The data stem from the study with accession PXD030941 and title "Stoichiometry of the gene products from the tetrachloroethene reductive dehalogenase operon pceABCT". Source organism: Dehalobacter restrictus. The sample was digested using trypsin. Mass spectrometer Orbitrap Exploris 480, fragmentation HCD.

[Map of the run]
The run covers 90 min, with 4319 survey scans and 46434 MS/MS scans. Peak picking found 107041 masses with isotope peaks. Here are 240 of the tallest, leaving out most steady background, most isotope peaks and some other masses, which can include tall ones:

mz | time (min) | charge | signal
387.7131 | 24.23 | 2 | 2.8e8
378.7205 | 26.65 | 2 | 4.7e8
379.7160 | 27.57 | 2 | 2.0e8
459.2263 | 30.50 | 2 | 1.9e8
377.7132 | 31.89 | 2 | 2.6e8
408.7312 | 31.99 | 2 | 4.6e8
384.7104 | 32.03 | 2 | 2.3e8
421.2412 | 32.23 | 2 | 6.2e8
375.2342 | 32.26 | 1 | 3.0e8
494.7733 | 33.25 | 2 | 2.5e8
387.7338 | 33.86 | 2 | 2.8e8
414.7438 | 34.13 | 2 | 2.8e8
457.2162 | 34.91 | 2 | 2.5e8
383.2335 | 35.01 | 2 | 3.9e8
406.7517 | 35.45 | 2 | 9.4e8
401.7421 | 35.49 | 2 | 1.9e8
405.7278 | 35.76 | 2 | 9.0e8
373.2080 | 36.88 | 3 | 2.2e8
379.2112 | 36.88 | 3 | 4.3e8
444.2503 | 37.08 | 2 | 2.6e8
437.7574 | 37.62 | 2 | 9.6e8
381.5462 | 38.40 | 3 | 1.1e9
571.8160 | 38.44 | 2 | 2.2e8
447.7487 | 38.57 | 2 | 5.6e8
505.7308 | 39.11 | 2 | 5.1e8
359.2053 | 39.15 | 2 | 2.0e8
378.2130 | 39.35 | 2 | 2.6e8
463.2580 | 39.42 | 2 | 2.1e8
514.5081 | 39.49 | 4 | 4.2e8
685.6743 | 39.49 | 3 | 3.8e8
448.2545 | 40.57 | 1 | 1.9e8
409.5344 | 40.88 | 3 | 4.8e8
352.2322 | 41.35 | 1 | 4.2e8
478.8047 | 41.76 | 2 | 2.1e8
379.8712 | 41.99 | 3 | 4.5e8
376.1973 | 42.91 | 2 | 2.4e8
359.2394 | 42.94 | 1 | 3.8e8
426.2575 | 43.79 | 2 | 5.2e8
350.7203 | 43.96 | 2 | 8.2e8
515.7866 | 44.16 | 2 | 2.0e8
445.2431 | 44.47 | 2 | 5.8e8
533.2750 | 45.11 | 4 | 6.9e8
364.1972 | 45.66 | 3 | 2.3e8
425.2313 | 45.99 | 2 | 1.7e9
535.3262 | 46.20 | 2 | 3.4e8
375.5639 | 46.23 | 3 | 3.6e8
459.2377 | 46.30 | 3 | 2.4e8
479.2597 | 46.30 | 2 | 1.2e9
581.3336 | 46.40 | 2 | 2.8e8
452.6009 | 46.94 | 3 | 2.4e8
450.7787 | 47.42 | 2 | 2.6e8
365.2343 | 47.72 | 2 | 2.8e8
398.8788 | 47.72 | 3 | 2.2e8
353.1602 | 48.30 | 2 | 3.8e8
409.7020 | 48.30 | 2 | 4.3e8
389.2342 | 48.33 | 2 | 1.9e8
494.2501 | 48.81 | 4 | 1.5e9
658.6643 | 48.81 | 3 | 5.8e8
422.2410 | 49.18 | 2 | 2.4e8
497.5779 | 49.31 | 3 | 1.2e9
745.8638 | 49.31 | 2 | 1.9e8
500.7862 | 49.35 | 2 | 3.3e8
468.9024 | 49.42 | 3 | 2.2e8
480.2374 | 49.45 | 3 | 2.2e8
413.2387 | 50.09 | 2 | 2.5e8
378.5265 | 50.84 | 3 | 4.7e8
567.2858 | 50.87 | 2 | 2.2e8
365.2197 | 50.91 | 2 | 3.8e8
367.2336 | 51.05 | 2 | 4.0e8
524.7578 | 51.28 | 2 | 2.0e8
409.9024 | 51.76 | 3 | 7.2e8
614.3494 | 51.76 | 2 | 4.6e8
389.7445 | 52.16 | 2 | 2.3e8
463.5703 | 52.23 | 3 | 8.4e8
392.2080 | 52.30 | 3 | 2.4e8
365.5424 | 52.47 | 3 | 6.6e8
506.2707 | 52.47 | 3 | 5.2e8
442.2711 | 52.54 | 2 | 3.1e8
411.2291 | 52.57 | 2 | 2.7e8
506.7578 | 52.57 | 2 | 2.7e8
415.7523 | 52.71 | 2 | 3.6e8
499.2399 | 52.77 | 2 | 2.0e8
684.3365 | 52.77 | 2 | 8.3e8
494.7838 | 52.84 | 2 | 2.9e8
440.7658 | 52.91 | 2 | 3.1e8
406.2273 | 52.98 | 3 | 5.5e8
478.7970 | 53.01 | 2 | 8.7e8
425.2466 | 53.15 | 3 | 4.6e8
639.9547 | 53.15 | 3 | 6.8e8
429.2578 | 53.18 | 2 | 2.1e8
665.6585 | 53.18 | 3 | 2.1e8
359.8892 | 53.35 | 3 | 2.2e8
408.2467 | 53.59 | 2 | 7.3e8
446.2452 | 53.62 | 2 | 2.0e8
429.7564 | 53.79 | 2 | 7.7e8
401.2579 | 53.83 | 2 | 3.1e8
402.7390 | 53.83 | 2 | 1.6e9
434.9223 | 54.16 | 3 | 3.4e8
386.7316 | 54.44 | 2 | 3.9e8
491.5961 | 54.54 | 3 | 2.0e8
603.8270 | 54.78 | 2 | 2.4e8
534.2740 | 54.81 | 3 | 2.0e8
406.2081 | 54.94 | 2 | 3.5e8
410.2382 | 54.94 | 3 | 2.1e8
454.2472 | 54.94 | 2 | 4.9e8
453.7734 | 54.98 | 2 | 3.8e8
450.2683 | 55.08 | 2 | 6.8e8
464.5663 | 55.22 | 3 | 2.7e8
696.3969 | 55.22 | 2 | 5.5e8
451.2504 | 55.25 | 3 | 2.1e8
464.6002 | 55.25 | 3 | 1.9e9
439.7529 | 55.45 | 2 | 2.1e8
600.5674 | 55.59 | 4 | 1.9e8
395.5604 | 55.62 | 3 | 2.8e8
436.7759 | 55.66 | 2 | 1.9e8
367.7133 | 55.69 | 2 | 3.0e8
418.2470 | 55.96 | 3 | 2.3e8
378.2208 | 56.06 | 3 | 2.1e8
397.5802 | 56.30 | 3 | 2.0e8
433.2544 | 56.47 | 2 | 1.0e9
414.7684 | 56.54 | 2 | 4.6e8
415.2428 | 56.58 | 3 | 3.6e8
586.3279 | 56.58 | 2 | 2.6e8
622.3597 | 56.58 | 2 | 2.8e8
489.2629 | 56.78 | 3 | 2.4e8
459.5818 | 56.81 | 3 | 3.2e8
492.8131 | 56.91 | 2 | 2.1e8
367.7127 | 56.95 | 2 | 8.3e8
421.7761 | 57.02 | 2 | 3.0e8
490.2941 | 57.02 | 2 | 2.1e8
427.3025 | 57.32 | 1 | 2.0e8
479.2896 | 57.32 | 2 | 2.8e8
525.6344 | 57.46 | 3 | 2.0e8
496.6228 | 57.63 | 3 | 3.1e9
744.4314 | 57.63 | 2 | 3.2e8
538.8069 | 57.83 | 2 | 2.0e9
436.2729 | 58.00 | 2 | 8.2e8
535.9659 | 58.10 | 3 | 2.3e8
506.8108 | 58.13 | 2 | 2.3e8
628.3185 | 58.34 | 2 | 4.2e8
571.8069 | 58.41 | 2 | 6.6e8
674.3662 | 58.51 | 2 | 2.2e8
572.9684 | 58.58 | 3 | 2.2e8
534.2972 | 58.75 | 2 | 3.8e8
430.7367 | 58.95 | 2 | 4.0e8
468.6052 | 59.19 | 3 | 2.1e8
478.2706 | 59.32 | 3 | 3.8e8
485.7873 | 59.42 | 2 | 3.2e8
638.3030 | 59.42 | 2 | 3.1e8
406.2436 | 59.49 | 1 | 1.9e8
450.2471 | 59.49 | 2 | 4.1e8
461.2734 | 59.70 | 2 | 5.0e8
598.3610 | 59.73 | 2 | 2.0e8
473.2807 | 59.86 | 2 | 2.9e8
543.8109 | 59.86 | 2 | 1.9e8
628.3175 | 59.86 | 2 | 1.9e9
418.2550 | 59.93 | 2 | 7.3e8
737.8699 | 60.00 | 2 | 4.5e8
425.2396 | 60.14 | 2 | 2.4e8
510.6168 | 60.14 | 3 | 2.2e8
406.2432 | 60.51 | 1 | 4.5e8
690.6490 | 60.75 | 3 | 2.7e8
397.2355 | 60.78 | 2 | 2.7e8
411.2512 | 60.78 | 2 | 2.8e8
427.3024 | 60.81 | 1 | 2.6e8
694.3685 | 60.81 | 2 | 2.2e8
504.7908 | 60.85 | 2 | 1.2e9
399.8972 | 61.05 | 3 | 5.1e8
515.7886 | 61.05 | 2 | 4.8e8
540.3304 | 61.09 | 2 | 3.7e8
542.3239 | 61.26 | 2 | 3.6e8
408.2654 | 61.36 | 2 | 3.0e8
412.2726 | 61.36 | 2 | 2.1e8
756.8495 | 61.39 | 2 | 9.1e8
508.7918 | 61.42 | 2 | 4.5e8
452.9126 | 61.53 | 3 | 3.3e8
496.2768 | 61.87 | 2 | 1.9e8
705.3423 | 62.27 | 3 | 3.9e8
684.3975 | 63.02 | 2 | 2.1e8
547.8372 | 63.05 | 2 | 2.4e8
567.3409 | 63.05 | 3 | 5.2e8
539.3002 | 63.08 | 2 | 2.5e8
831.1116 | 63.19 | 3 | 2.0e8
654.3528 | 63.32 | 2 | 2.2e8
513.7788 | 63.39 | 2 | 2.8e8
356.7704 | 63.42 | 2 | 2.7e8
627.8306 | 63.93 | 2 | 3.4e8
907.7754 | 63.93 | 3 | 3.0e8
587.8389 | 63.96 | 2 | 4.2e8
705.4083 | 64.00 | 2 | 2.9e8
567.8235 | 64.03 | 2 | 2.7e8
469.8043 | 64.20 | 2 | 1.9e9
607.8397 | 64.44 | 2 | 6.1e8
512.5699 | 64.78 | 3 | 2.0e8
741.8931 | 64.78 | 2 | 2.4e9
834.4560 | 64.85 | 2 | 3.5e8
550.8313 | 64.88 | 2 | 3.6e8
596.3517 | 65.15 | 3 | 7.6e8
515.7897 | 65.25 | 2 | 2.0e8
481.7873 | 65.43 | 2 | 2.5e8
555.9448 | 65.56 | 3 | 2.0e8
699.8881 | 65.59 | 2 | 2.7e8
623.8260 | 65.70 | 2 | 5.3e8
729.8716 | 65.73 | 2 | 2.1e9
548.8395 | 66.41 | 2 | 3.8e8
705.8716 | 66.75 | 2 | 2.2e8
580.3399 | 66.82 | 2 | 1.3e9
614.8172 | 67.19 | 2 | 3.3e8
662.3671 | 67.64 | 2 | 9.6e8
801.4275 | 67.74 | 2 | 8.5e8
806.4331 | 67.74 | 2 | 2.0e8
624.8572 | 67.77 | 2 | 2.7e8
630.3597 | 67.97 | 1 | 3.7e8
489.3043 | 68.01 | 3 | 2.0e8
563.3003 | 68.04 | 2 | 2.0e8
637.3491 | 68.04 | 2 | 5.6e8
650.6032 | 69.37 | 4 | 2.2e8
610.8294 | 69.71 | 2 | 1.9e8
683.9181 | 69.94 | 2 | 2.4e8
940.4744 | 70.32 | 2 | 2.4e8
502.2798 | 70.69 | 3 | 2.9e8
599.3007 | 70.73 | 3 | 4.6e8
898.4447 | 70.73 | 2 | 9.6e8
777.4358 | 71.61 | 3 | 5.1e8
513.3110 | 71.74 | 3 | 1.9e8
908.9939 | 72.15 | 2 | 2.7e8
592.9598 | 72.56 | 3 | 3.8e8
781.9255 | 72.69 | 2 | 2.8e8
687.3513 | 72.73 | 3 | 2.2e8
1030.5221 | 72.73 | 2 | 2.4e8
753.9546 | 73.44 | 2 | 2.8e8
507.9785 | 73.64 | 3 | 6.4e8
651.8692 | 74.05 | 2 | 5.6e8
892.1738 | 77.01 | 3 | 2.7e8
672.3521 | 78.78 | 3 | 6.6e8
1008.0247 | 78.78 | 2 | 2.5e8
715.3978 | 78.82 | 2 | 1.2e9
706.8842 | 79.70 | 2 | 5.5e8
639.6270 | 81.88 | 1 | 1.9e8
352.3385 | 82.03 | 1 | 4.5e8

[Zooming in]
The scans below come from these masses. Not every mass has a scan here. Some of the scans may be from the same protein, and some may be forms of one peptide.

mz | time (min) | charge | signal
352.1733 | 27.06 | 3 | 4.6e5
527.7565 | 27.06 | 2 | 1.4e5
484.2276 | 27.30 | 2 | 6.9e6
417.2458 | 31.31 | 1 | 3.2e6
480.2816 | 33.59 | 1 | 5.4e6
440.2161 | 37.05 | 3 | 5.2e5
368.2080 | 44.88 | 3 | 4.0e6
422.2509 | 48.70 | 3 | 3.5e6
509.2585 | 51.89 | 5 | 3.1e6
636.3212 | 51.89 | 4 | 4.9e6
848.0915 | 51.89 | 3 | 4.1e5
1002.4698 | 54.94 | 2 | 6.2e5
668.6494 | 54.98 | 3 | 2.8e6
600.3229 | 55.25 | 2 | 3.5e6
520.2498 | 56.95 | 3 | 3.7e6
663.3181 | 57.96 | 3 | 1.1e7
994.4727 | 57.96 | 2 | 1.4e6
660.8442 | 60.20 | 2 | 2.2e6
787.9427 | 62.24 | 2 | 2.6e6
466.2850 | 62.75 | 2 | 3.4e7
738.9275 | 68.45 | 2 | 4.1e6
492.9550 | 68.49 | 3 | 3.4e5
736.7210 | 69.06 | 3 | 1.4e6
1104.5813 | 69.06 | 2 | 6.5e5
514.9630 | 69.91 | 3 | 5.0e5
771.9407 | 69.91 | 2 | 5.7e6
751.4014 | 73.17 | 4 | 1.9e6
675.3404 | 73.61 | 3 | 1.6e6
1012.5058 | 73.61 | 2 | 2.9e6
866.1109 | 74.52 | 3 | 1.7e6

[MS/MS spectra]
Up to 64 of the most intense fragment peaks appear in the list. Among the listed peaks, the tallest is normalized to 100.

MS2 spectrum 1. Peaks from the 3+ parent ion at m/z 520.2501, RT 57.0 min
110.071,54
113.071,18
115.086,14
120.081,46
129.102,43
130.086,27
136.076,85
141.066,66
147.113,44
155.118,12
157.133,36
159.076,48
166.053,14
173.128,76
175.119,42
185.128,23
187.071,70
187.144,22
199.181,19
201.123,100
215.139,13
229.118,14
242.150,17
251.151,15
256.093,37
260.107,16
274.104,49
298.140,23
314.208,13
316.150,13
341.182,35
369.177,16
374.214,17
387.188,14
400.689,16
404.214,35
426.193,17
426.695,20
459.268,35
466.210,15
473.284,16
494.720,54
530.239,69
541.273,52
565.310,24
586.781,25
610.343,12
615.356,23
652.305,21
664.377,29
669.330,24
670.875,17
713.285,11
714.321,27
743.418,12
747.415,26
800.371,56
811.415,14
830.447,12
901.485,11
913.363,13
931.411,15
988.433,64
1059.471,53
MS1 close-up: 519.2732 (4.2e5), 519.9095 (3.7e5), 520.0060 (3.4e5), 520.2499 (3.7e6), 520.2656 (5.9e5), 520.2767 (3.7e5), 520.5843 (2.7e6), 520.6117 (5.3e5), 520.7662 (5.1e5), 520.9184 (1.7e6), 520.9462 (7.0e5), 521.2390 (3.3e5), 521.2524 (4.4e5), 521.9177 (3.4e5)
Peaks accounted for: 147.113 = y1, 404.214 = y4, 541.273 = y5, 669.330 = y6, 800.371 = y7, 400.689 = y7++, 931.411 = y8, 466.210 = y8++, 988.433 = y9, 494.720 = y9++, 1059.471 = y10, 530.239 = y10++, 586.781 = y11++, 187.071 = b2, 274.104 = b3, 387.188 = b4, 129.102 = y1-H2O, 130.086 = y1-NH3, 652.305 = y6-NH3, 256.093 = b3-H2O, 369.177 = b4-H2O, 159.076 = a2, 157.133 = internal-LA-CO, 173.128 = internal-SL-CO, 185.128 = internal-LA, 201.123 = internal-SL, 242.150 = internal-LAG, 260.107 = internal-MQ, 298.140 = internal-DSL-H2O, 314.208 = internal-SLL, 316.150 = internal-DSL, 110.071 = Imm-H
Top candidate: ADSLLAGMMQHGAEK (prob. 99%)
Protein: Heme ABC transporter ATP-binding protein (GQ588_13040, A0A857DL94)

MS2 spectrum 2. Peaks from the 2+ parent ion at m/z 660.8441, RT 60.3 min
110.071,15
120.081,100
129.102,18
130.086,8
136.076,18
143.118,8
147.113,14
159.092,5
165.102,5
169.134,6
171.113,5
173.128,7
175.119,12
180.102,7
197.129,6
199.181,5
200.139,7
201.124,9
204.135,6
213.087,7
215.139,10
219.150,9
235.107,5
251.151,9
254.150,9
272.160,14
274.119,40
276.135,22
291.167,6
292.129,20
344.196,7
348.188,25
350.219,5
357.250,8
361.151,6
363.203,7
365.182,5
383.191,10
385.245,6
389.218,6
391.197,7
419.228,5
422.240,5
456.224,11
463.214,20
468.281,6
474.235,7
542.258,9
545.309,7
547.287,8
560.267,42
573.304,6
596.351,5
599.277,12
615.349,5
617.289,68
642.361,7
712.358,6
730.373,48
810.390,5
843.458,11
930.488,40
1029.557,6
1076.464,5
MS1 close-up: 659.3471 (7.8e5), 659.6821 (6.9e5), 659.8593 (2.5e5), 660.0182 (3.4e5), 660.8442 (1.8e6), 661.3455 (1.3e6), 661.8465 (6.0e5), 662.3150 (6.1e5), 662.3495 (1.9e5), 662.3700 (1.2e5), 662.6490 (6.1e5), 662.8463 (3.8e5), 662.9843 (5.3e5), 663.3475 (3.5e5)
Peaks accounted for: 147.113 = y1, 204.135 = y2, 291.167 = y3, 348.188 = y4, 463.214 = y5, 560.267 = y6, 617.289 = y7, 730.373 = y8, 843.458 = y9, 930.488 = y10, 1029.557 = y11, 292.129 = b3, 391.197 = b4, 129.102 = y1-H2O, 130.086 = y1-NH3, 542.258 = y6-H2O, 599.277 = y7-H2O, 712.358 = y8-H2O, 274.119 = b3-H2O, 573.304 = b6-H2O, 363.203 = a4, 143.118 = internal-IG-CO, 171.113 = internal-IG, 173.128 = internal-SI-CO, 201.124 = internal-SI, 213.087 = internal-PN(deam), 235.107 = internal-SF, 383.191 = internal-IGPN(deam), 120.081 = Imm-F
Top candidate: GSFVSIIGPN(deam)GSGK (prob. 99%)
Protein: Heme ABC transporter ATP-binding protein (GQ588_13040, A0A857DL94)

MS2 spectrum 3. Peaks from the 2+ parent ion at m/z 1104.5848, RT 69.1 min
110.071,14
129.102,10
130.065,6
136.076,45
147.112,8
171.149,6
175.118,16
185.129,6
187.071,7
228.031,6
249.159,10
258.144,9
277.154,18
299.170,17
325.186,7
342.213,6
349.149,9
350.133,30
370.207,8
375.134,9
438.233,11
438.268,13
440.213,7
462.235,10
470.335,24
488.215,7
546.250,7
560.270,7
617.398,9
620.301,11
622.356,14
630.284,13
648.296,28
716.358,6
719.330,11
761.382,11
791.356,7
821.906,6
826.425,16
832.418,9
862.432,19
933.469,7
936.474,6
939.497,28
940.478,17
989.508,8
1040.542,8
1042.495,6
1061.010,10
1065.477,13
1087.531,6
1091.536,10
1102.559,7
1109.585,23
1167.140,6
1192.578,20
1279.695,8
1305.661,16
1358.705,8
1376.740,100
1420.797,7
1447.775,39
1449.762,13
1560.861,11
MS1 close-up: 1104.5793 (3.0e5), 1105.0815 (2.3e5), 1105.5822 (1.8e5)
Peaks accounted for: 147.112 = y1, 438.233 = y3, 622.356 = y5, 1109.585 = y10, 1279.695 = y12, 1376.740 = y13, 1447.775 = y14, 1560.861 = y15, 187.071 = b2, 350.133 = b3, 648.296 = b7, 761.382 = b8, 832.418 = b9, 129.102 = y1-H2O, 258.144 = y2-NH3, 630.284 = b7-H2O, 620.301 = a7, 185.129 = internal-AI, 249.159 = internal-YL-CO, 277.154 = internal-YL, 299.170 = internal-LGGA, 325.186 = internal-PGIG, 438.268 = internal-PGIGI, 136.076 = Imm-Y
Top candidate: GEYLGGAIAPGIGISTEALYQK (prob. 99%)
Protein: Type III pantothenate kinase (coaX, A0A857DFX2)

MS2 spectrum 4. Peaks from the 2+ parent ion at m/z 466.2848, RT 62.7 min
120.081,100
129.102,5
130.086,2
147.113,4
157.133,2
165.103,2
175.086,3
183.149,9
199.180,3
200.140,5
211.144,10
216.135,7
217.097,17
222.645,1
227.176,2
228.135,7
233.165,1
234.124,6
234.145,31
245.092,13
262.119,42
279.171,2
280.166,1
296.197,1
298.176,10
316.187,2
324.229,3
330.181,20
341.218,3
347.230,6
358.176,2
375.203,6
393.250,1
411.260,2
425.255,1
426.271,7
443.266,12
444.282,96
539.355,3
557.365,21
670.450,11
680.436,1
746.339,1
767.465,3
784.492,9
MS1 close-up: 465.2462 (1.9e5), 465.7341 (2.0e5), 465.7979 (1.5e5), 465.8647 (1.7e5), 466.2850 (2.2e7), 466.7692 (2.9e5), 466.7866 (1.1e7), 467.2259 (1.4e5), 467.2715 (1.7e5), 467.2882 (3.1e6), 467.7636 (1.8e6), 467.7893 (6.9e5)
Peaks accounted for: 147.113 = y1, 234.145 = y2, 347.230 = y3, 444.282 = y4, 222.645 = y4++, 557.365 = y5, 670.450 = y6, 784.492 = y7, 262.119 = b2, 375.203 = b3, 129.102 = y1-H2O, 130.086 = y1-NH3, 216.135 = y2-H2O, 426.271 = y4-H2O, 539.355 = y5-H2O, 767.465 = y7-NH3, 245.092 = b2-NH3, 358.176 = b3-NH3, 234.124 = a2, 183.149 = internal-IP-CO, 199.180 = internal-II-CO, 200.140 = internal-NI-CO, 211.144 = internal-IP, 227.176 = internal-II, 228.135 = internal-NI, 280.166 = internal-PLS-H2O, 298.176 = internal-PLS, 324.229 = internal-IIP, 341.218 = internal-NII, 411.260 = internal-IPLS, 120.081 = Imm-F
Top candidate: FNIIPLSK (prob. 99%)
Protein: Heme ABC transporter ATP-binding protein (GQ588_13040, A0A857DL94)

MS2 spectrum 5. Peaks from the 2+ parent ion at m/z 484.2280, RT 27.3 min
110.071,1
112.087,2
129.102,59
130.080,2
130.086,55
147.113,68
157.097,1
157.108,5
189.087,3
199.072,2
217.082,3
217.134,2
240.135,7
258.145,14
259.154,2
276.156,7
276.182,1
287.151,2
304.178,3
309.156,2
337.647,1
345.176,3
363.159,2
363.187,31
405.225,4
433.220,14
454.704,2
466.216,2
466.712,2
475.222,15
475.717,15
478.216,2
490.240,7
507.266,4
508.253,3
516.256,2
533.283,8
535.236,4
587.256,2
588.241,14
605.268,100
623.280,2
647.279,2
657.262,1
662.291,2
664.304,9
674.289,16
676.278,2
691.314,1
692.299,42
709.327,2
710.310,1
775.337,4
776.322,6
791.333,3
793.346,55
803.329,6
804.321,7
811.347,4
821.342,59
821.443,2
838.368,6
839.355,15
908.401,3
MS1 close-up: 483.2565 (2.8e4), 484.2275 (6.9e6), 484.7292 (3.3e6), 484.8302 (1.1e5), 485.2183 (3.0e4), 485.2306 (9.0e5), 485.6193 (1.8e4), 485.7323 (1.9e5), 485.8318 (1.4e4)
Peaks accounted for: 147.113 = y1, 276.156 = y2, 363.187 = y3, 478.216 = y4, 535.236 = y5, 811.347 = y7, 304.178 = b2, 433.220 = b3, 490.240 = b4, 605.268 = b5, 692.299 = b6, 821.342 = b7, 129.102 = y1-H2O, 130.086 = y1-NH3, 258.145 = y2-H2O, 345.176 = y3-H2O, 287.151 = b2-NH3, 587.256 = b5-H2O, 588.241 = b5-NH3, 674.289 = b6-H2O, 337.647 = b6-H2O++, 803.329 = b7-H2O, 804.321 = b7-NH3, 276.182 = a2, 405.225 = a3, 664.304 = a6, 793.346 = a7, 475.222 = precursor-H2O++, 475.717 = precursor-NH3++, 189.087 = internal-SE-CO, 199.072 = internal-SE-H2O, 217.082 = internal-SE, 112.087 = Imm-R-NH3
Top candidate: RFEGDSEK (prob. 99%)
Protein: Heme ABC transporter ATP-binding protein (GQ588_13040, A0A857DL94)

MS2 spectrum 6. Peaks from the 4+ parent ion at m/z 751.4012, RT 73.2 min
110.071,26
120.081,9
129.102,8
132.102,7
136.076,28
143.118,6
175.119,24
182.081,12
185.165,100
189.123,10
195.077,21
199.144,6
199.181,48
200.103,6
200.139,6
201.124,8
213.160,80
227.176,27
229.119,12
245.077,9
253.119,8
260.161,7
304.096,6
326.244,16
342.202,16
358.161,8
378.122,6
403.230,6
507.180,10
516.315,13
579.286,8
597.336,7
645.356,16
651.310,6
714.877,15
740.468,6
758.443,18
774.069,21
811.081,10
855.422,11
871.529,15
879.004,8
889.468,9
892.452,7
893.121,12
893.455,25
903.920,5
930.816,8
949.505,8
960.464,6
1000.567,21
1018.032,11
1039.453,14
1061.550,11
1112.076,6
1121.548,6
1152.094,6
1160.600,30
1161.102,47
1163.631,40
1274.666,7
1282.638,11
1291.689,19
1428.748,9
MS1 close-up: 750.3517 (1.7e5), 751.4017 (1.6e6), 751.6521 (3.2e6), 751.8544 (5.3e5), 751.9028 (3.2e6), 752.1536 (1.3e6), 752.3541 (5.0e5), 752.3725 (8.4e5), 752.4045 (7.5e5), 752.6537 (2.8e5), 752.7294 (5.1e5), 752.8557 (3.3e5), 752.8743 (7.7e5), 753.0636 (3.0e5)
Peaks accounted for: 175.119 = y1, 403.230 = y3, 516.315 = y4, 645.356 = y5, 758.443 = y6, 871.529 = y7, 1000.567 = y8, 1163.631 = y9, 1291.689 = y10, 1428.748 = y11, 714.877 = y11++, 949.505 = y15++, 1018.032 = y16++, 1061.550 = y17++, 1112.076 = y18++, 1160.600 = y19++, 774.069 = y19+++, 1282.638 = y21++, 855.422 = y21+++, 893.121 = y22+++, 930.816 = y23+++, 213.160 = b2, 326.244 = b3, 1274.666 = y10-NH3, 1152.094 = y19-NH3++, 185.165 = a2, 199.181 = internal-LL-CO, 201.124 = internal-LD-CO, 227.176 = internal-LL, 229.119 = internal-LD, 245.077 = internal-DE, 342.202 = internal-LLD, 358.161 = internal-LDE, 651.310 = internal-PTSHLD, 110.071 = Imm-H, 136.076 = Imm-Y, 893.455 = y22+++ 13C, 1161.102 = y19++ 13C
Top candidate: VLLLDEPTSHLDIQHQYELLELLDR (prob. 99%)
Protein: Heme ABC transporter ATP-binding protein (GQ588_13040, A0A857DL94)

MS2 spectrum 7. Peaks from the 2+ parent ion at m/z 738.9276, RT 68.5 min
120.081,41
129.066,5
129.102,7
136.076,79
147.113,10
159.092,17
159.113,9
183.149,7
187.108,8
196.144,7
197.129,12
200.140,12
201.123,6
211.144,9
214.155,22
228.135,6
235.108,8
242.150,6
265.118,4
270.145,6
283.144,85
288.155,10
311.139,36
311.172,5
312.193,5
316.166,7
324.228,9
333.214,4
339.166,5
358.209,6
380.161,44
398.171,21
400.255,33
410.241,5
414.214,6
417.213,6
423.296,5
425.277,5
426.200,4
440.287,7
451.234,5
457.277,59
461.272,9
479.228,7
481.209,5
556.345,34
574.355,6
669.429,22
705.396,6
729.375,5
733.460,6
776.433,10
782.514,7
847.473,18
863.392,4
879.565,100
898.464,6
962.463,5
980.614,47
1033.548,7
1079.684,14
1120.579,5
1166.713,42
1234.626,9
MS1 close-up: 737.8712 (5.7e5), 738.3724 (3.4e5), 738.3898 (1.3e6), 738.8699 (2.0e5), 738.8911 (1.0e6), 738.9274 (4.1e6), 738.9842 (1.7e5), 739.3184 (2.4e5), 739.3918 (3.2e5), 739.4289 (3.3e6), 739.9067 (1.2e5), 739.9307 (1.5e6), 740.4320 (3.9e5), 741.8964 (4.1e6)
Peaks accounted for: 147.113 = y1, 400.255 = y4, 457.277 = y5, 556.345 = y6, 669.429 = y7, 782.514 = y8, 879.565 = y9, 440.287 = y9++, 980.614 = y10, 1079.684 = y11, 1166.713 = y12, 311.139 = b2, 398.171 = b3, 129.102 = y1-H2O, 380.161 = b3-H2O, 479.228 = b4-H2O, 283.144 = a2, 159.113 = internal-SV-CO, 183.149 = internal-PI-CO, 187.108 = internal-SV, 201.123 = internal-VT, 211.144 = internal-PI, 235.108 = internal-FS, 270.145 = internal-SVT-H2O, 288.155 = internal-SVT, 311.172 = internal-VGPG, 312.193 = internal-TPI, 324.228 = internal-PII, 423.296 = internal-PIIV, 425.277 = internal-TPII, 120.081 = Imm-F, 136.076 = Imm-Y
Top candidate: YFSVTPIIVGPGVK (prob. 99%)
Protein: Type III pantothenate kinase (coaX, A0A857DFX2)
Another precursor seems to contribute: QINSWAAMLGASVK (2+, m/z 738.39): 242.150 = b2, 333.214 = y3, 461.272 = y5, 574.355 = y6, 705.396 = y7, 776.433 = y8, 847.473 = y9, 1033.548 = y10, 1120.579 = y11, 1234.626 = y12

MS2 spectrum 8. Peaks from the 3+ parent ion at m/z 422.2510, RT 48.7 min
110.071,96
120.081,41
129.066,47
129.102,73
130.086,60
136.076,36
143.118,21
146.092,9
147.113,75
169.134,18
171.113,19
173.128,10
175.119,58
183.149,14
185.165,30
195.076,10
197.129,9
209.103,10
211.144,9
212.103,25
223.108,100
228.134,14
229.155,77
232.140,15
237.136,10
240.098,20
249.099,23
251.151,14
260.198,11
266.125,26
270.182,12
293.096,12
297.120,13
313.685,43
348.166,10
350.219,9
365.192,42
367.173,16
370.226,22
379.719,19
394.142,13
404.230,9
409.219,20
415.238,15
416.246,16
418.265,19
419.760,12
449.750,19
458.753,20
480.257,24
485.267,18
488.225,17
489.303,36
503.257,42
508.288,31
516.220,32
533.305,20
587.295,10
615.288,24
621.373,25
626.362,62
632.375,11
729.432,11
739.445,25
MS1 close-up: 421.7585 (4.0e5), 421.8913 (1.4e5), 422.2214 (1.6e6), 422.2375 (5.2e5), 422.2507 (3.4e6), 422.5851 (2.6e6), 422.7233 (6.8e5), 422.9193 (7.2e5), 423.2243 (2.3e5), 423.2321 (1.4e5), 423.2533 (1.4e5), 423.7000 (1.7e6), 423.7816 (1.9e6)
Peaks accounted for: 147.113 = y1, 260.198 = y2, 418.265 = y4, 489.303 = y5, 626.362 = y6, 313.685 = y6++, 739.445 = y7, 370.226 = y7++, 419.760 = y8++, 129.102 = y1-H2O, 130.086 = y1-NH3, 240.098 = b2-NH3, 297.120 = b3-NH3, 409.219 = b4-H2O, 508.288 = b5-H2O, 621.373 = b6-H2O, 379.719 = b7-H2O++, 415.238 = b8-H2O++, 458.753 = b9-H2O++, 416.246 = precursor-H2O+++, 270.182 = internal-GLV, 350.219 = internal-VIH, 367.173 = internal-HASA, 110.071 = Imm-H
Top candidate: QQGLVIHASAIK (prob. 99%)
Protein: SynChlorMet cassette protein ScmC (GQ588_09885, A0A857DK90)

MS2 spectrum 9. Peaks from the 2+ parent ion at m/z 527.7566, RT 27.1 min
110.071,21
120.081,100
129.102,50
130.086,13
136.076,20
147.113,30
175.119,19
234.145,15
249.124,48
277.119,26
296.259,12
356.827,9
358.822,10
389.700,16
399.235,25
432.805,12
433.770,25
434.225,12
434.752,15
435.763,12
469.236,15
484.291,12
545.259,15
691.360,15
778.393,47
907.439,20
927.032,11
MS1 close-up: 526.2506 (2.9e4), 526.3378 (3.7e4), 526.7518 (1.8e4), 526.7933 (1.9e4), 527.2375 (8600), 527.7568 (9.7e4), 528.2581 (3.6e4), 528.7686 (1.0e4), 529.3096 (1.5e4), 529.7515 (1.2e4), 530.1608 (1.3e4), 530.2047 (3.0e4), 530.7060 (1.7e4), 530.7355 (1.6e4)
Peaks accounted for: 147.113 = y1, 234.145 = y2, 434.225 = y4, 691.360 = y6, 778.393 = y7, 389.700 = y7++, 907.439 = y8, 277.119 = b2, 129.102 = y1-H2O, 130.086 = y1-NH3, 545.259 = y5-H2O, 249.124 = a2, 120.081 = Imm-F
Top candidate: FESKEEASK (prob. 99%)

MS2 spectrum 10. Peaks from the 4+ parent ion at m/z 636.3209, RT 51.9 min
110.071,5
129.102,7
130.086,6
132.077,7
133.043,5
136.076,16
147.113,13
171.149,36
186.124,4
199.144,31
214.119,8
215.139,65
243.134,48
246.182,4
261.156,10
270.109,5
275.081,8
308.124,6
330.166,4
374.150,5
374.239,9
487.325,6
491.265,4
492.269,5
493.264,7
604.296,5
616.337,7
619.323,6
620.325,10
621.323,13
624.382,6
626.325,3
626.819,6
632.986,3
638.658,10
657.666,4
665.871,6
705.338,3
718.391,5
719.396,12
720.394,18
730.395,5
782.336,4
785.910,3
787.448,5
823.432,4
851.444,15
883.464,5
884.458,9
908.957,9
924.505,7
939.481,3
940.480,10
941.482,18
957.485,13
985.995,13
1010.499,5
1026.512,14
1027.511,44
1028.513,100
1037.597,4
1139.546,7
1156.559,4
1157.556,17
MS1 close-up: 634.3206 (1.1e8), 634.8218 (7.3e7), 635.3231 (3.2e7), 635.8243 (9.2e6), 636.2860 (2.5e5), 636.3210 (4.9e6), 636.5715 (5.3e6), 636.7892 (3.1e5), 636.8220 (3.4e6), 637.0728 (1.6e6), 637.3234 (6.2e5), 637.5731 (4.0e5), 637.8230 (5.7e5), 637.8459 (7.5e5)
Peaks accounted for: 147.113 = y1, 261.156 = y3, 374.239 = y4, 487.325 = y5, 624.382 = y6, 787.448 = y7, 924.505 = y8, 1037.597 = y9, 616.337 = y11++, 665.871 = y12++, 730.395 = y13++, 851.444 = y16++, 908.957 = y17++, 957.485 = y18++, 638.658 = y18+++, 985.995 = y19++, 657.666 = y19+++, 199.144 = b2, 129.102 = y1-H2O, 130.086 = y1-NH3, 186.124 = y2-H2O, 785.910 = y14-NH3++, 171.149 = a2, 270.109 = internal-GPD, 374.150 = internal-VNC(cam), 110.071 = Imm-H, 133.043 = Imm-C(cam), 136.076 = Imm-Y
Top candidate: VVVNC(cam)GPDGGQEVGHLHYHLIGGK (prob. 99%)
Protein: HIT domain-containing protein (GQ588_03280, A0A857DG03)

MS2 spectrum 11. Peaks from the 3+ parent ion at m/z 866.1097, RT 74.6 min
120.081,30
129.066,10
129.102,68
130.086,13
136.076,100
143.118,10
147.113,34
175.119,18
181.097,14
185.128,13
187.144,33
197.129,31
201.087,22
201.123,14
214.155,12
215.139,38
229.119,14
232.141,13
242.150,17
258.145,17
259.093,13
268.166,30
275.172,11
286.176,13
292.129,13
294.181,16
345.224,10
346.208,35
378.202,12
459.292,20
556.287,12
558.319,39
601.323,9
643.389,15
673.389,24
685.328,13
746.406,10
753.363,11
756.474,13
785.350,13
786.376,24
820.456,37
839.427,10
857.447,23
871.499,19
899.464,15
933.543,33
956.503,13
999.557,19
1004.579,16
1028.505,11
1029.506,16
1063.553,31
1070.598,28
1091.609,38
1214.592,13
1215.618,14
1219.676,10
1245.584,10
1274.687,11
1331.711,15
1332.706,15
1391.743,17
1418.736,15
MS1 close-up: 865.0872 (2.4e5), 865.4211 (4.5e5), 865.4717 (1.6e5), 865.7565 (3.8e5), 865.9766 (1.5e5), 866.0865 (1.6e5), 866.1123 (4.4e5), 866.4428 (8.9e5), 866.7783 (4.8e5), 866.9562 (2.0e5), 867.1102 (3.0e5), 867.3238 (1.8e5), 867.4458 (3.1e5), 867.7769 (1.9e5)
Peaks accounted for: 147.113 = y1, 275.172 = y2, 346.208 = y3, 459.292 = y4, 673.389 = y6, 820.456 = y7, 933.543 = y8, 1004.579 = y9, 1091.609 = y10, 1219.676 = y11, 215.139 = b2, 286.176 = b3, 601.323 = b6, 857.447 = b9, 956.503 = b10, 1214.592 = b12, 129.102 = y1-H2O, 130.086 = y1-NH3, 258.145 = y2-NH3, 197.129 = b2-H2O, 268.166 = b3-H2O, 839.427 = b9-H2O, 187.144 = a2, 129.066 = internal-AG, 185.128 = internal-AL, 201.123 = internal-LS, 229.119 = internal-VE, 259.093 = internal-EE, 292.129 = internal-YQ, 120.081 = Imm-F, 136.076 = Imm-Y
Top candidate: LTALSDAGQVEEYQSALFDVIAQK (prob. 99%)
Protein: Iron-sulfur cluster carrier protein (GQ588_06560, A0A857DI69)

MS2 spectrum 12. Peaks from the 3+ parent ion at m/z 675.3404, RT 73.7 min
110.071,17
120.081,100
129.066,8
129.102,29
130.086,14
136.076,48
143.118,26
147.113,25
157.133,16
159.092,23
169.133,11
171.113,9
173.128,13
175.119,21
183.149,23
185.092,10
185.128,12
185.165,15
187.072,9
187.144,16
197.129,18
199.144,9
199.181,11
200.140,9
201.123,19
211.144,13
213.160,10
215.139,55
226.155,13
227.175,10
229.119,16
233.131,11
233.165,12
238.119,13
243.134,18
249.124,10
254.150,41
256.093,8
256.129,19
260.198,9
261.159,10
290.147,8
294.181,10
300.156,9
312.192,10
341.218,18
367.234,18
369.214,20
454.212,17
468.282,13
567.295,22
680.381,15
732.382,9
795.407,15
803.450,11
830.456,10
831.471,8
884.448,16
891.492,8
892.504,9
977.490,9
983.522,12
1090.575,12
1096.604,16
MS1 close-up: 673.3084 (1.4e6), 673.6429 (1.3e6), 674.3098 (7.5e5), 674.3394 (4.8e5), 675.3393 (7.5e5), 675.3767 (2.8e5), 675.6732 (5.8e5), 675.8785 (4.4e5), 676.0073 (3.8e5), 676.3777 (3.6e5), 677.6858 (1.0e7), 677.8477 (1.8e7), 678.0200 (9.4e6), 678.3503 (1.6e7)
Peaks accounted for: 147.113 = y1, 294.181 = y2, 454.212 = y3, 567.295 = y4, 680.381 = y5, 795.407 = y6, 243.134 = b2, 129.102 = y1-H2O, 130.086 = y1-NH3, 215.139 = a2, 312.192 = a3, 238.119 = internal-PSA-H2O, 256.129 = internal-PSA, 369.214 = internal-IPSA, 468.282 = internal-PSAIV, 120.081 = Imm-F
Top candidate: EIPSAIVFENEDILC(cam)FK (prob. 90%)
Protein: HIT domain-containing protein (GQ588_03280, A0A857DG03)

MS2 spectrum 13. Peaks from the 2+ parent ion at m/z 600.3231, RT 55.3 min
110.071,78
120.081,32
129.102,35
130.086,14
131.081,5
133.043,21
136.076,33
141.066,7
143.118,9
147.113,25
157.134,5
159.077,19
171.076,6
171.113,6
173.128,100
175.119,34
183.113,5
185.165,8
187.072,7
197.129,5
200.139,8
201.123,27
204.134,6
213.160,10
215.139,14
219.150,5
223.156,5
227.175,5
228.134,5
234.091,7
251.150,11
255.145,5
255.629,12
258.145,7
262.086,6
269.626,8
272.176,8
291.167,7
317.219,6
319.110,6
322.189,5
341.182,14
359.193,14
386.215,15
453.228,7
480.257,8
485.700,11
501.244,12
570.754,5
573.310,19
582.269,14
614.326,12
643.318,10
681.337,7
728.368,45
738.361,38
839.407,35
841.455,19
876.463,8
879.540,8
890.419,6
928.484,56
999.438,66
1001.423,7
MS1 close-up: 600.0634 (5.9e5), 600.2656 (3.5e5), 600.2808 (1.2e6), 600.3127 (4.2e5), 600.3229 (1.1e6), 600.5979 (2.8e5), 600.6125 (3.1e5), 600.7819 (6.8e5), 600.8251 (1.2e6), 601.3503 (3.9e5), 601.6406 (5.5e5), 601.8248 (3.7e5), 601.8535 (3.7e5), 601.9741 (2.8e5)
Peaks accounted for: 175.119 = y1, 386.215 = y3, 501.244 = y4, 614.326 = y5, 728.368 = y6, 841.455 = y7, 159.077 = b2, 359.193 = b4, 255.145 = y2-NH3, 141.066 = b2-H2O, 341.182 = b4-H2O, 131.081 = a2, 258.145 = internal-GIS
Top candidate: TGISINIDNPR (prob. 99%)
Protein: Type III pantothenate kinase (coaX, A0A857DFX2)
Another precursor seems to contribute: TVC(cam)TGVEMFR (2+, m/z 600.28): 201.123 = b2, 322.189 = y2, 453.228 = y3, 582.269 = y4, 681.337 = y5, 738.361 = y6, 839.407 = y7, 999.438 = y8

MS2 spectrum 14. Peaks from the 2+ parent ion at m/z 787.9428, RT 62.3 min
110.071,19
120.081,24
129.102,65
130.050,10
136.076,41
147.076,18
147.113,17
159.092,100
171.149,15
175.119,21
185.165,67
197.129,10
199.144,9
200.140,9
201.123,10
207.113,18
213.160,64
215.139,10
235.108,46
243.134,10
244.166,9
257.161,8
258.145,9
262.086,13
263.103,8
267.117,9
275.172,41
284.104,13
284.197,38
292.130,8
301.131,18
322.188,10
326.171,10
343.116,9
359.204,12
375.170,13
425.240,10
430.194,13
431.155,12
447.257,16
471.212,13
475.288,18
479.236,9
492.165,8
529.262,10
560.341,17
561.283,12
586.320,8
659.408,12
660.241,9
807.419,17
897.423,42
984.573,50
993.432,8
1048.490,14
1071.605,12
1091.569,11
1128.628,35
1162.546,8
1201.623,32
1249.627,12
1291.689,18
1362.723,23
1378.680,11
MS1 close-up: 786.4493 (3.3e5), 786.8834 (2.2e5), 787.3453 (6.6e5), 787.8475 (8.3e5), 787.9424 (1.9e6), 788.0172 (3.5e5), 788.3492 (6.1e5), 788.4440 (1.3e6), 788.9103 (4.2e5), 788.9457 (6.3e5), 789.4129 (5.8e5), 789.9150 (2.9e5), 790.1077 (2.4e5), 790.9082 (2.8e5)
Peaks accounted for: 147.113 = y1, 275.172 = y2, 560.341 = y5, 659.408 = y6, 984.573 = y9, 1071.605 = y10, 1291.689 = y12, 1362.723 = y13, 213.160 = b2, 284.197 = b3, 447.257 = b4, 1128.628 = b11, 129.102 = y1-H2O, 257.161 = y2-H2O, 258.145 = y2-NH3, 185.165 = a2, 292.130 = internal-AYG, 326.171 = internal-PVE, 425.240 = internal-PVEV, 136.076 = Imm-Y
Top candidate: IVAYGSPVEVLTAQK (prob. 99%)
Protein: Heme ABC transporter ATP-binding protein (GQ588_13040, A0A857DL94)
Another precursor seems to contribute: VVEGTNGLFVAMPSR (2+, m/z 788.91): 175.119 = y1, 199.144 = b2, 359.204 = y3, 561.283 = y5, 807.419 = y7, 1091.569 = y10, 1378.680 = y13

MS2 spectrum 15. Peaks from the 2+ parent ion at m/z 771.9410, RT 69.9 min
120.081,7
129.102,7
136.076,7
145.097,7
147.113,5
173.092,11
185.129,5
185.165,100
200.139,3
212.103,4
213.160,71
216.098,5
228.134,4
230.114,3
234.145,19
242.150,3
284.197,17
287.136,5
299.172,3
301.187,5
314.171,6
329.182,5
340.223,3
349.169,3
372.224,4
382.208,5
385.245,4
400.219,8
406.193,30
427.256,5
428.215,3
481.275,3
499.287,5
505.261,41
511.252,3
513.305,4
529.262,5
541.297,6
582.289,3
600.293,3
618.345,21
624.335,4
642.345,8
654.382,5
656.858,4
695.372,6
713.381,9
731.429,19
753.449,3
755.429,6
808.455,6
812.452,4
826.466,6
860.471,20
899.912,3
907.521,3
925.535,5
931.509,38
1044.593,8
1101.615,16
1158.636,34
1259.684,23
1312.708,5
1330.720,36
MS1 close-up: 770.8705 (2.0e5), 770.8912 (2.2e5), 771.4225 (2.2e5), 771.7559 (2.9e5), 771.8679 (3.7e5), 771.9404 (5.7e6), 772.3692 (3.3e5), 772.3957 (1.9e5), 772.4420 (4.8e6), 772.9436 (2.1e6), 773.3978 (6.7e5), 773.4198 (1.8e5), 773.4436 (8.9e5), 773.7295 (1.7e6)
Peaks accounted for: 147.113 = y1, 234.145 = y2, 349.169 = y3, 406.193 = y4, 505.261 = y5, 618.345 = y6, 731.429 = y7, 860.471 = y8, 931.509 = y9, 1044.593 = y10, 1101.615 = y11, 1158.636 = y12, 1259.684 = y13, 1330.720 = y14, 213.160 = b2, 284.197 = b3, 385.245 = b4, 499.287 = b6, 812.452 = b9, 925.535 = b10, 129.102 = y1-H2O, 1312.708 = y14-H2O, 656.858 = y14-H2O++, 481.275 = b6-H2O, 907.521 = b10-H2O, 185.165 = a2, 145.097 = internal-AT-CO, 173.092 = internal-AT, 185.129 = internal-IA, 212.103 = internal-ATG-H2O, 216.098 = internal-TGG, 228.134 = internal-GGL, 230.114 = internal-ATG, 242.150 = internal-GLA, 287.136 = internal-ATGG, 299.172 = internal-GGLA, 314.171 = internal-LAE, 329.182 = internal-TGGL, 427.256 = internal-LAEL
Top candidate: VIATGGLAELIVGDSK (prob. 99%)
Protein: Type III pantothenate kinase (coaX, A0A857DFX2)

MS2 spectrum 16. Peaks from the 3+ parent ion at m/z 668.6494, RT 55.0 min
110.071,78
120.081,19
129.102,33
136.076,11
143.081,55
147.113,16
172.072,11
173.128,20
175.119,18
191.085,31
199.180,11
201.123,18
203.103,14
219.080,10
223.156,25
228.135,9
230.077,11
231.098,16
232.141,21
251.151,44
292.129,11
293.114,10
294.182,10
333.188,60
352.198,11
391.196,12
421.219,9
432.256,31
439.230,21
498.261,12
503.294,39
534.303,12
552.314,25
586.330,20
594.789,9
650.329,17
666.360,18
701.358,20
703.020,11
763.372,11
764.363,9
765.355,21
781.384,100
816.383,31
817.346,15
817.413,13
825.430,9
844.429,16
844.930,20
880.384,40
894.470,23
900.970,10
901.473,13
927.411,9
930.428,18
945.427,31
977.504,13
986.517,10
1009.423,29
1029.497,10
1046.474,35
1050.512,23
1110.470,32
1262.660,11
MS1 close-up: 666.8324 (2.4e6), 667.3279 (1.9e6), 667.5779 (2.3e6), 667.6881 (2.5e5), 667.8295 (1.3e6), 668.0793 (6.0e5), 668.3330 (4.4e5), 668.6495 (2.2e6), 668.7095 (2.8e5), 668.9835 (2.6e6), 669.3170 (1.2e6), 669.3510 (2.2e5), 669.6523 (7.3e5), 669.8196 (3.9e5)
Peaks accounted for: 175.119 = y1, 232.141 = y2, 333.188 = y3, 432.256 = y4, 503.294 = y5, 650.329 = y6, 765.355 = y7, 880.384 = y8, 1009.423 = y9, 1110.470 = y10, 251.151 = b2, 352.198 = b3, 439.230 = b4, 552.314 = b5, 666.360 = b6, 781.384 = b7, 391.196 = b7++, 894.470 = b8, 498.261 = b9++, 586.330 = y6-CH4SO, 701.358 = y7-CH4SO, 816.383 = y8-CH4SO, 945.427 = y9-CH4SO, 1046.474 = y10-CH4SO, 421.219 = b4-H2O, 534.303 = b5-H2O, 763.372 = b7-H2O, 764.363 = b7-NH3, 977.504 = b9-H2O, 223.156 = a2, 173.128 = internal-SL-CO, 191.085 = internal-M(ox)A-CO, 201.123 = internal-SL, 203.103 = internal-TE-CO, 219.080 = internal-M(ox)A, 228.135 = internal-LN, 230.077 = internal-ND, 231.098 = internal-TE, 110.071 = Imm-H
Top candidate: HLTSLNDLTEDDM(ox)AVTGR (prob. 99%)
Protein: HIT domain-containing protein (GQ588_03280, A0A857DG03)

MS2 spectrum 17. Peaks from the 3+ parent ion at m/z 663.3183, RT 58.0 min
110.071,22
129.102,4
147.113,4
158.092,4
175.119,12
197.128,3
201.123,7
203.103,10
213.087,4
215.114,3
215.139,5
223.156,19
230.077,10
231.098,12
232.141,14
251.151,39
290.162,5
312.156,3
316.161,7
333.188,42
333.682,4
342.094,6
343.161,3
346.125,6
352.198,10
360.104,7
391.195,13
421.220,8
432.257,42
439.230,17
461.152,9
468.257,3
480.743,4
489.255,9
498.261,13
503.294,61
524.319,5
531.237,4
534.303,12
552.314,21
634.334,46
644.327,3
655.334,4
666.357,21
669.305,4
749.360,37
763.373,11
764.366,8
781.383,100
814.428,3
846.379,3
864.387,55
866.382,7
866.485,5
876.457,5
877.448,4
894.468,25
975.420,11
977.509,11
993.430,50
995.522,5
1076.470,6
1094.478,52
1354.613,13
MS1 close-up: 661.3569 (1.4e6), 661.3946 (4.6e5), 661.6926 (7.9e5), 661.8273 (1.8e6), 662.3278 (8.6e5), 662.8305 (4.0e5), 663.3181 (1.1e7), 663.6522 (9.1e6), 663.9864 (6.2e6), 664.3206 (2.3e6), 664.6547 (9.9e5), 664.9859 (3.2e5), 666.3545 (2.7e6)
Relative to scan 16, the neutral mass is about 15.99 Da lighter. The peaks in common include scan 16's b7++, b8, b9++, y1, y2, y3, y4 and y5. Moved by the same mass: that scan's y6 to 634.334, y7 to 749.360, y8 to 864.387, y9 to 993.430, y10 to 1094.478.
Peaks accounted for: 175.119 = y1, 232.141 = y2, 333.188 = y3, 432.257 = y4, 503.294 = y5, 634.334 = y6, 749.360 = y7, 864.387 = y8, 993.430 = y9, 1094.478 = y10, 251.151 = b2, 352.198 = b3, 439.230 = b4, 552.314 = b5, 666.357 = b6, 333.682 = b6++, 781.383 = b7, 391.195 = b7++, 894.468 = b8, 995.522 = b9, 498.261 = b9++, 1354.613 = b12, 158.092 = y1-NH3, 215.114 = y2-NH3, 316.161 = y3-NH3, 846.379 = y8-H2O, 975.420 = y9-H2O, 1076.470 = y10-H2O, 421.220 = b4-H2O, 534.303 = b5-H2O, 763.373 = b7-H2O, 876.457 = b8-H2O, 877.448 = b8-NH3, 977.509 = b9-H2O, 489.255 = b9-H2O++, 223.156 = a2, 524.319 = a5, 197.128 = internal-LT-H2O, 201.123 = internal-SL, 203.103 = internal-TE-CO, 213.087 = internal-TE-H2O, 215.139 = internal-LT, 230.077 = internal-ND, 231.098 = internal-TE, 342.094 = internal-EDD-H2O, 343.161 = internal-LND, 346.125 = internal-TED, 360.104 = internal-EDD, 461.152 = internal-TEDD, 110.071 = Imm-H
Top candidate: HLTSLNDLTEDDMAVTGR (prob. 99%)
Protein: HIT domain-containing protein (GQ588_03280, A0A857DG03)

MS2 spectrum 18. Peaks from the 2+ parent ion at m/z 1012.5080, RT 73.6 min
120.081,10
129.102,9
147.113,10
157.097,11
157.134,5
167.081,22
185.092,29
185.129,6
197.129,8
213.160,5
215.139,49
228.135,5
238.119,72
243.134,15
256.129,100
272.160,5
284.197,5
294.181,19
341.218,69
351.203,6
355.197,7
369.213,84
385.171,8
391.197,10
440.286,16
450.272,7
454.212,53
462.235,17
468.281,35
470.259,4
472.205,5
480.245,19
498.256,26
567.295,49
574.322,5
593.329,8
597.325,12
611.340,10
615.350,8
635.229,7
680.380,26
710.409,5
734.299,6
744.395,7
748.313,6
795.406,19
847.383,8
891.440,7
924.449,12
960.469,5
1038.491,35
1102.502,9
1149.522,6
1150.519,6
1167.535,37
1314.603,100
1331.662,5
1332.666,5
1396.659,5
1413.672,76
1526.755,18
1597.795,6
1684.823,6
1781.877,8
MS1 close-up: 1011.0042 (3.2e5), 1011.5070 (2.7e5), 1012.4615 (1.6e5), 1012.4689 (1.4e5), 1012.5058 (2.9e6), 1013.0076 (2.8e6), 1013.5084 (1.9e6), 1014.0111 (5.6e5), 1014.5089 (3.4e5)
Same neutral mass as scan 12, at another charge and at about the same time. The peaks in common include scan 12's b2, y1, y2, y3, y4, y5 and y6.
Peaks accounted for: 147.113 = y1, 294.181 = y2, 454.212 = y3, 567.295 = y4, 680.380 = y5, 795.406 = y6, 924.449 = y7, 1038.491 = y8, 1167.535 = y9, 1314.603 = y10, 1413.672 = y11, 1526.755 = y12, 1597.795 = y13, 1684.823 = y14, 1781.877 = y15, 891.440 = y15++, 243.134 = b2, 498.256 = b5, 611.340 = b6, 710.409 = b7, 129.102 = y1-H2O, 1149.522 = y9-H2O, 480.245 = b5-H2O, 593.329 = b6-H2O, 215.139 = a2, 470.259 = a5, 157.097 = internal-PS-CO, 157.134 = internal-AI-CO, 167.081 = internal-PS-H2O, 185.092 = internal-PS, 185.129 = internal-AI, 213.160 = internal-IV, 238.119 = internal-PSA-H2O, 256.129 = internal-PSA, 272.160 = internal-SAI, 284.197 = internal-AIV, 369.213 = internal-IPSA, 468.281 = internal-PSAIV, 472.205 = internal-NEDI, 615.350 = internal-PSAIVF, 120.081 = Imm-F, 1150.519 = y9-H2O 13C
Top candidate: EIPSAIVFENEDILC(cam)FK (prob. 99%)
Protein: HIT domain-containing protein (GQ588_03280, A0A857DG03)

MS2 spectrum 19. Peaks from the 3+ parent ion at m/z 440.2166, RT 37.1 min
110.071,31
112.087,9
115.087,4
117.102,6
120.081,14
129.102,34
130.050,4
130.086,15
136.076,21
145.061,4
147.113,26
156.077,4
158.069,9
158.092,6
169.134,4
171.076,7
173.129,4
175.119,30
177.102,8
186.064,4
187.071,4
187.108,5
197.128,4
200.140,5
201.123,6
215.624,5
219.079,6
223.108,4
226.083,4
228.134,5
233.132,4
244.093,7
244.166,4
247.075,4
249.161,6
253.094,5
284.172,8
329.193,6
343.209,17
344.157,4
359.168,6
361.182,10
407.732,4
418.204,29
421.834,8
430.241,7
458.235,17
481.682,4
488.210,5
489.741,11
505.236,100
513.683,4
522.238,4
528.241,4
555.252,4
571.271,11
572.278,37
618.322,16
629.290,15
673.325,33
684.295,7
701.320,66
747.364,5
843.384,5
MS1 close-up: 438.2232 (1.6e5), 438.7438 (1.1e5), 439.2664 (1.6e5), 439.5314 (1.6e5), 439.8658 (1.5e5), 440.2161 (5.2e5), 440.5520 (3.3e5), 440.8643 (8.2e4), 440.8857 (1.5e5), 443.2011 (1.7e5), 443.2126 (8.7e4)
Peaks accounted for: 175.119 = y1, 361.182 = y3, 418.204 = y4, 505.236 = y5, 618.322 = y6, 747.364 = y7, 359.168 = b3, 458.235 = b4, 572.278 = b5, 701.320 = b6, 158.092 = y1-NH3, 344.157 = y3-NH3, 488.210 = y5-NH3, 555.252 = b5-NH3, 684.295 = b6-NH3, 430.241 = a4, 673.325 = a6, 145.061 = internal-SG, 173.129 = internal-LS-CO, 187.071 = internal-GE, 187.108 = internal-SV, 201.123 = internal-LS, 226.083 = internal-NE-H2O, 244.093 = internal-NE, 343.209 = internal-RSV, 112.087 = Imm-R-NH3
Top candidate: DRSVNELSGGER (prob. 99%)
Protein: Heme ABC transporter ATP-binding protein (GQ588_13040, A0A857DL94)

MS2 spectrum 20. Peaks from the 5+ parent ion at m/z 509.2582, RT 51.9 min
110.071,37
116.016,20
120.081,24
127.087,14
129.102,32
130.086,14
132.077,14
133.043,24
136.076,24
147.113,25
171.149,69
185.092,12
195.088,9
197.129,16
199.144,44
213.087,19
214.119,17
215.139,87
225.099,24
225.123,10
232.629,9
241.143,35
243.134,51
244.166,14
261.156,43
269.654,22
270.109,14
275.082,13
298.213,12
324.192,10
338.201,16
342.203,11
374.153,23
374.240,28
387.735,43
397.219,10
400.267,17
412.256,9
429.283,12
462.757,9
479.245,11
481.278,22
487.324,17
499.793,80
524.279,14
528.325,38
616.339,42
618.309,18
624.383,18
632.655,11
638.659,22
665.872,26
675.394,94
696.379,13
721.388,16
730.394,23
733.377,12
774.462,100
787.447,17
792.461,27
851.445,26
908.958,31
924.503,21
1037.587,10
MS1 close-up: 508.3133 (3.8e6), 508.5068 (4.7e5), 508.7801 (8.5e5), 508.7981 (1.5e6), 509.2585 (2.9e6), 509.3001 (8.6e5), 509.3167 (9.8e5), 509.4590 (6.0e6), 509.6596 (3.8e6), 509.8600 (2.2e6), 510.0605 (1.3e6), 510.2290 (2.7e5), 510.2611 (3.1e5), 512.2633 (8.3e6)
The same neutral mass as scan 10, at another charge and at about the same time. Shared peaks include scan 10's y8, y9, y11++, y12++, y13++, y16++, y17++ and y18+++.
Peaks accounted for: 147.113 = y1, 261.156 = y3, 374.240 = y4, 487.324 = y5, 244.166 = y5++, 624.383 = y6, 787.447 = y7, 924.503 = y8, 462.757 = y8++, 1037.587 = y9, 616.339 = y11++, 665.872 = y12++, 730.394 = y13++, 851.445 = y16++, 908.958 = y17++, 638.659 = y18+++, 199.144 = b2, 298.213 = b3, 412.256 = b4, 129.102 = y1-H2O, 130.086 = y1-NH3, 721.388 = y13-H2O++, 171.149 = a2, 270.109 = internal-GPD, 110.071 = Imm-H, 133.043 = Imm-C(cam), 136.076 = Imm-Y
Top candidate: VVVNC(cam)GPDGGQEVGHLHYHLIGGK (prob. 99%)
Protein: HIT domain-containing protein (GQ588_03280, A0A857DG03)

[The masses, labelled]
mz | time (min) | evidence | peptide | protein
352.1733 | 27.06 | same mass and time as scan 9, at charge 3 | FESKEEASK | -
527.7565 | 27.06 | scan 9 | FESKEEASK | -
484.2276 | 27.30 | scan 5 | RFEGDSEK | Heme ABC transporter ATP-binding protein (A0A857DL94)
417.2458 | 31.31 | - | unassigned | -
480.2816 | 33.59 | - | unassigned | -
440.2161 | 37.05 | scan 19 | DRSVNELSGGER | Heme ABC transporter ATP-binding protein (A0A857DL94)
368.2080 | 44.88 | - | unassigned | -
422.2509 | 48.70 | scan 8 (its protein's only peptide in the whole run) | QQGLVIHASAIK | SynChlorMet cassette protein ScmC (A0A857DK90) (rests on one peptide)
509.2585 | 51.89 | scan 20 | VVVNC(cam)GPDGGQEVGHLHYHLIGGK | HIT domain-containing protein (A0A857DG03)
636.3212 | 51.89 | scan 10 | VVVNC(cam)GPDGGQEVGHLHYHLIGGK | HIT domain-containing protein (A0A857DG03)
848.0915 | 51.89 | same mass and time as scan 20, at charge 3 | VVVNC(cam)GPDGGQEVGHLHYHLIGGK | HIT domain-containing protein (A0A857DG03)
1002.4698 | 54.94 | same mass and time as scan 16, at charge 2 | HLTSLNDLTEDDM(ox)AVTGR | HIT domain-containing protein (A0A857DG03)
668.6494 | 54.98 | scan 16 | HLTSLNDLTEDDM(ox)AVTGR | HIT domain-containing protein (A0A857DG03)
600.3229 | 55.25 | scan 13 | TGISINIDNPR | coaX
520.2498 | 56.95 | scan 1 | ADSLLAGMMQHGAEK | Heme ABC transporter ATP-binding protein (A0A857DL94)
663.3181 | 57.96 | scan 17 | HLTSLNDLTEDDMAVTGR | HIT domain-containing protein (A0A857DG03)
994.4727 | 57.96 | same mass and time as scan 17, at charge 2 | HLTSLNDLTEDDMAVTGR | HIT domain-containing protein (A0A857DG03)
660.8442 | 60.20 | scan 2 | GSFVSIIGPN(deam)GSGK | Heme ABC transporter ATP-binding protein (A0A857DL94)
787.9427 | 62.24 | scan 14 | IVAYGSPVEVLTAQK | Heme ABC transporter ATP-binding protein (A0A857DL94)
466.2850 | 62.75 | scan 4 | FNIIPLSK | Heme ABC transporter ATP-binding protein (A0A857DL94)
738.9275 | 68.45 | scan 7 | YFSVTPIIVGPGVK | coaX
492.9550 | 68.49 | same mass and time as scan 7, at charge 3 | YFSVTPIIVGPGVK | coaX
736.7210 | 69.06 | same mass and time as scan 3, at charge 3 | GEYLGGAIAPGIGISTEALYQK | coaX
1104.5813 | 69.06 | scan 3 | GEYLGGAIAPGIGISTEALYQK | coaX
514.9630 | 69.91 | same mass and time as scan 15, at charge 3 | VIATGGLAELIVGDSK | coaX
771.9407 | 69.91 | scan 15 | VIATGGLAELIVGDSK | coaX
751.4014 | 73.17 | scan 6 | VLLLDEPTSHLDIQHQYELLELLDR | Heme ABC transporter ATP-binding protein (A0A857DL94)
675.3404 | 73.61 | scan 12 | EIPSAIVFENEDILC(cam)FK | HIT domain-containing protein (A0A857DG03)
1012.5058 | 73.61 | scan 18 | EIPSAIVFENEDILC(cam)FK | HIT domain-containing protein (A0A857DG03)
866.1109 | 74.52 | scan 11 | LTALSDAGQVEEYQSALFDVIAQK | Iron-sulfur cluster carrier protein (A0A857DI69)

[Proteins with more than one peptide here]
- Scans 1, 2, 4, 5, 6, 14 and 19: 7 peptides of Heme ABC transporter ATP-binding protein (GQ588_13040, A0A857DL94). These scans cover residues 30-43, 109-116, 135-146, 161-185, 219-233, 253-260 and 395-409 of its 423 residues.
- Scans 3, 7, 13 and 15: 4 peptides of Type III pantothenate kinase (coaX, A0A857DFX2). These scans cover residues 80-104, 143-164 and 217-232 of its 255 residues.
- Scans 10, 12, 16, 17, 18 and 20: 3 peptides of HIT domain-containing protein (GQ588_03280, A0A857DG03). These scans cover residues 13-29, 46-63 and 84-107 of its 114 residues.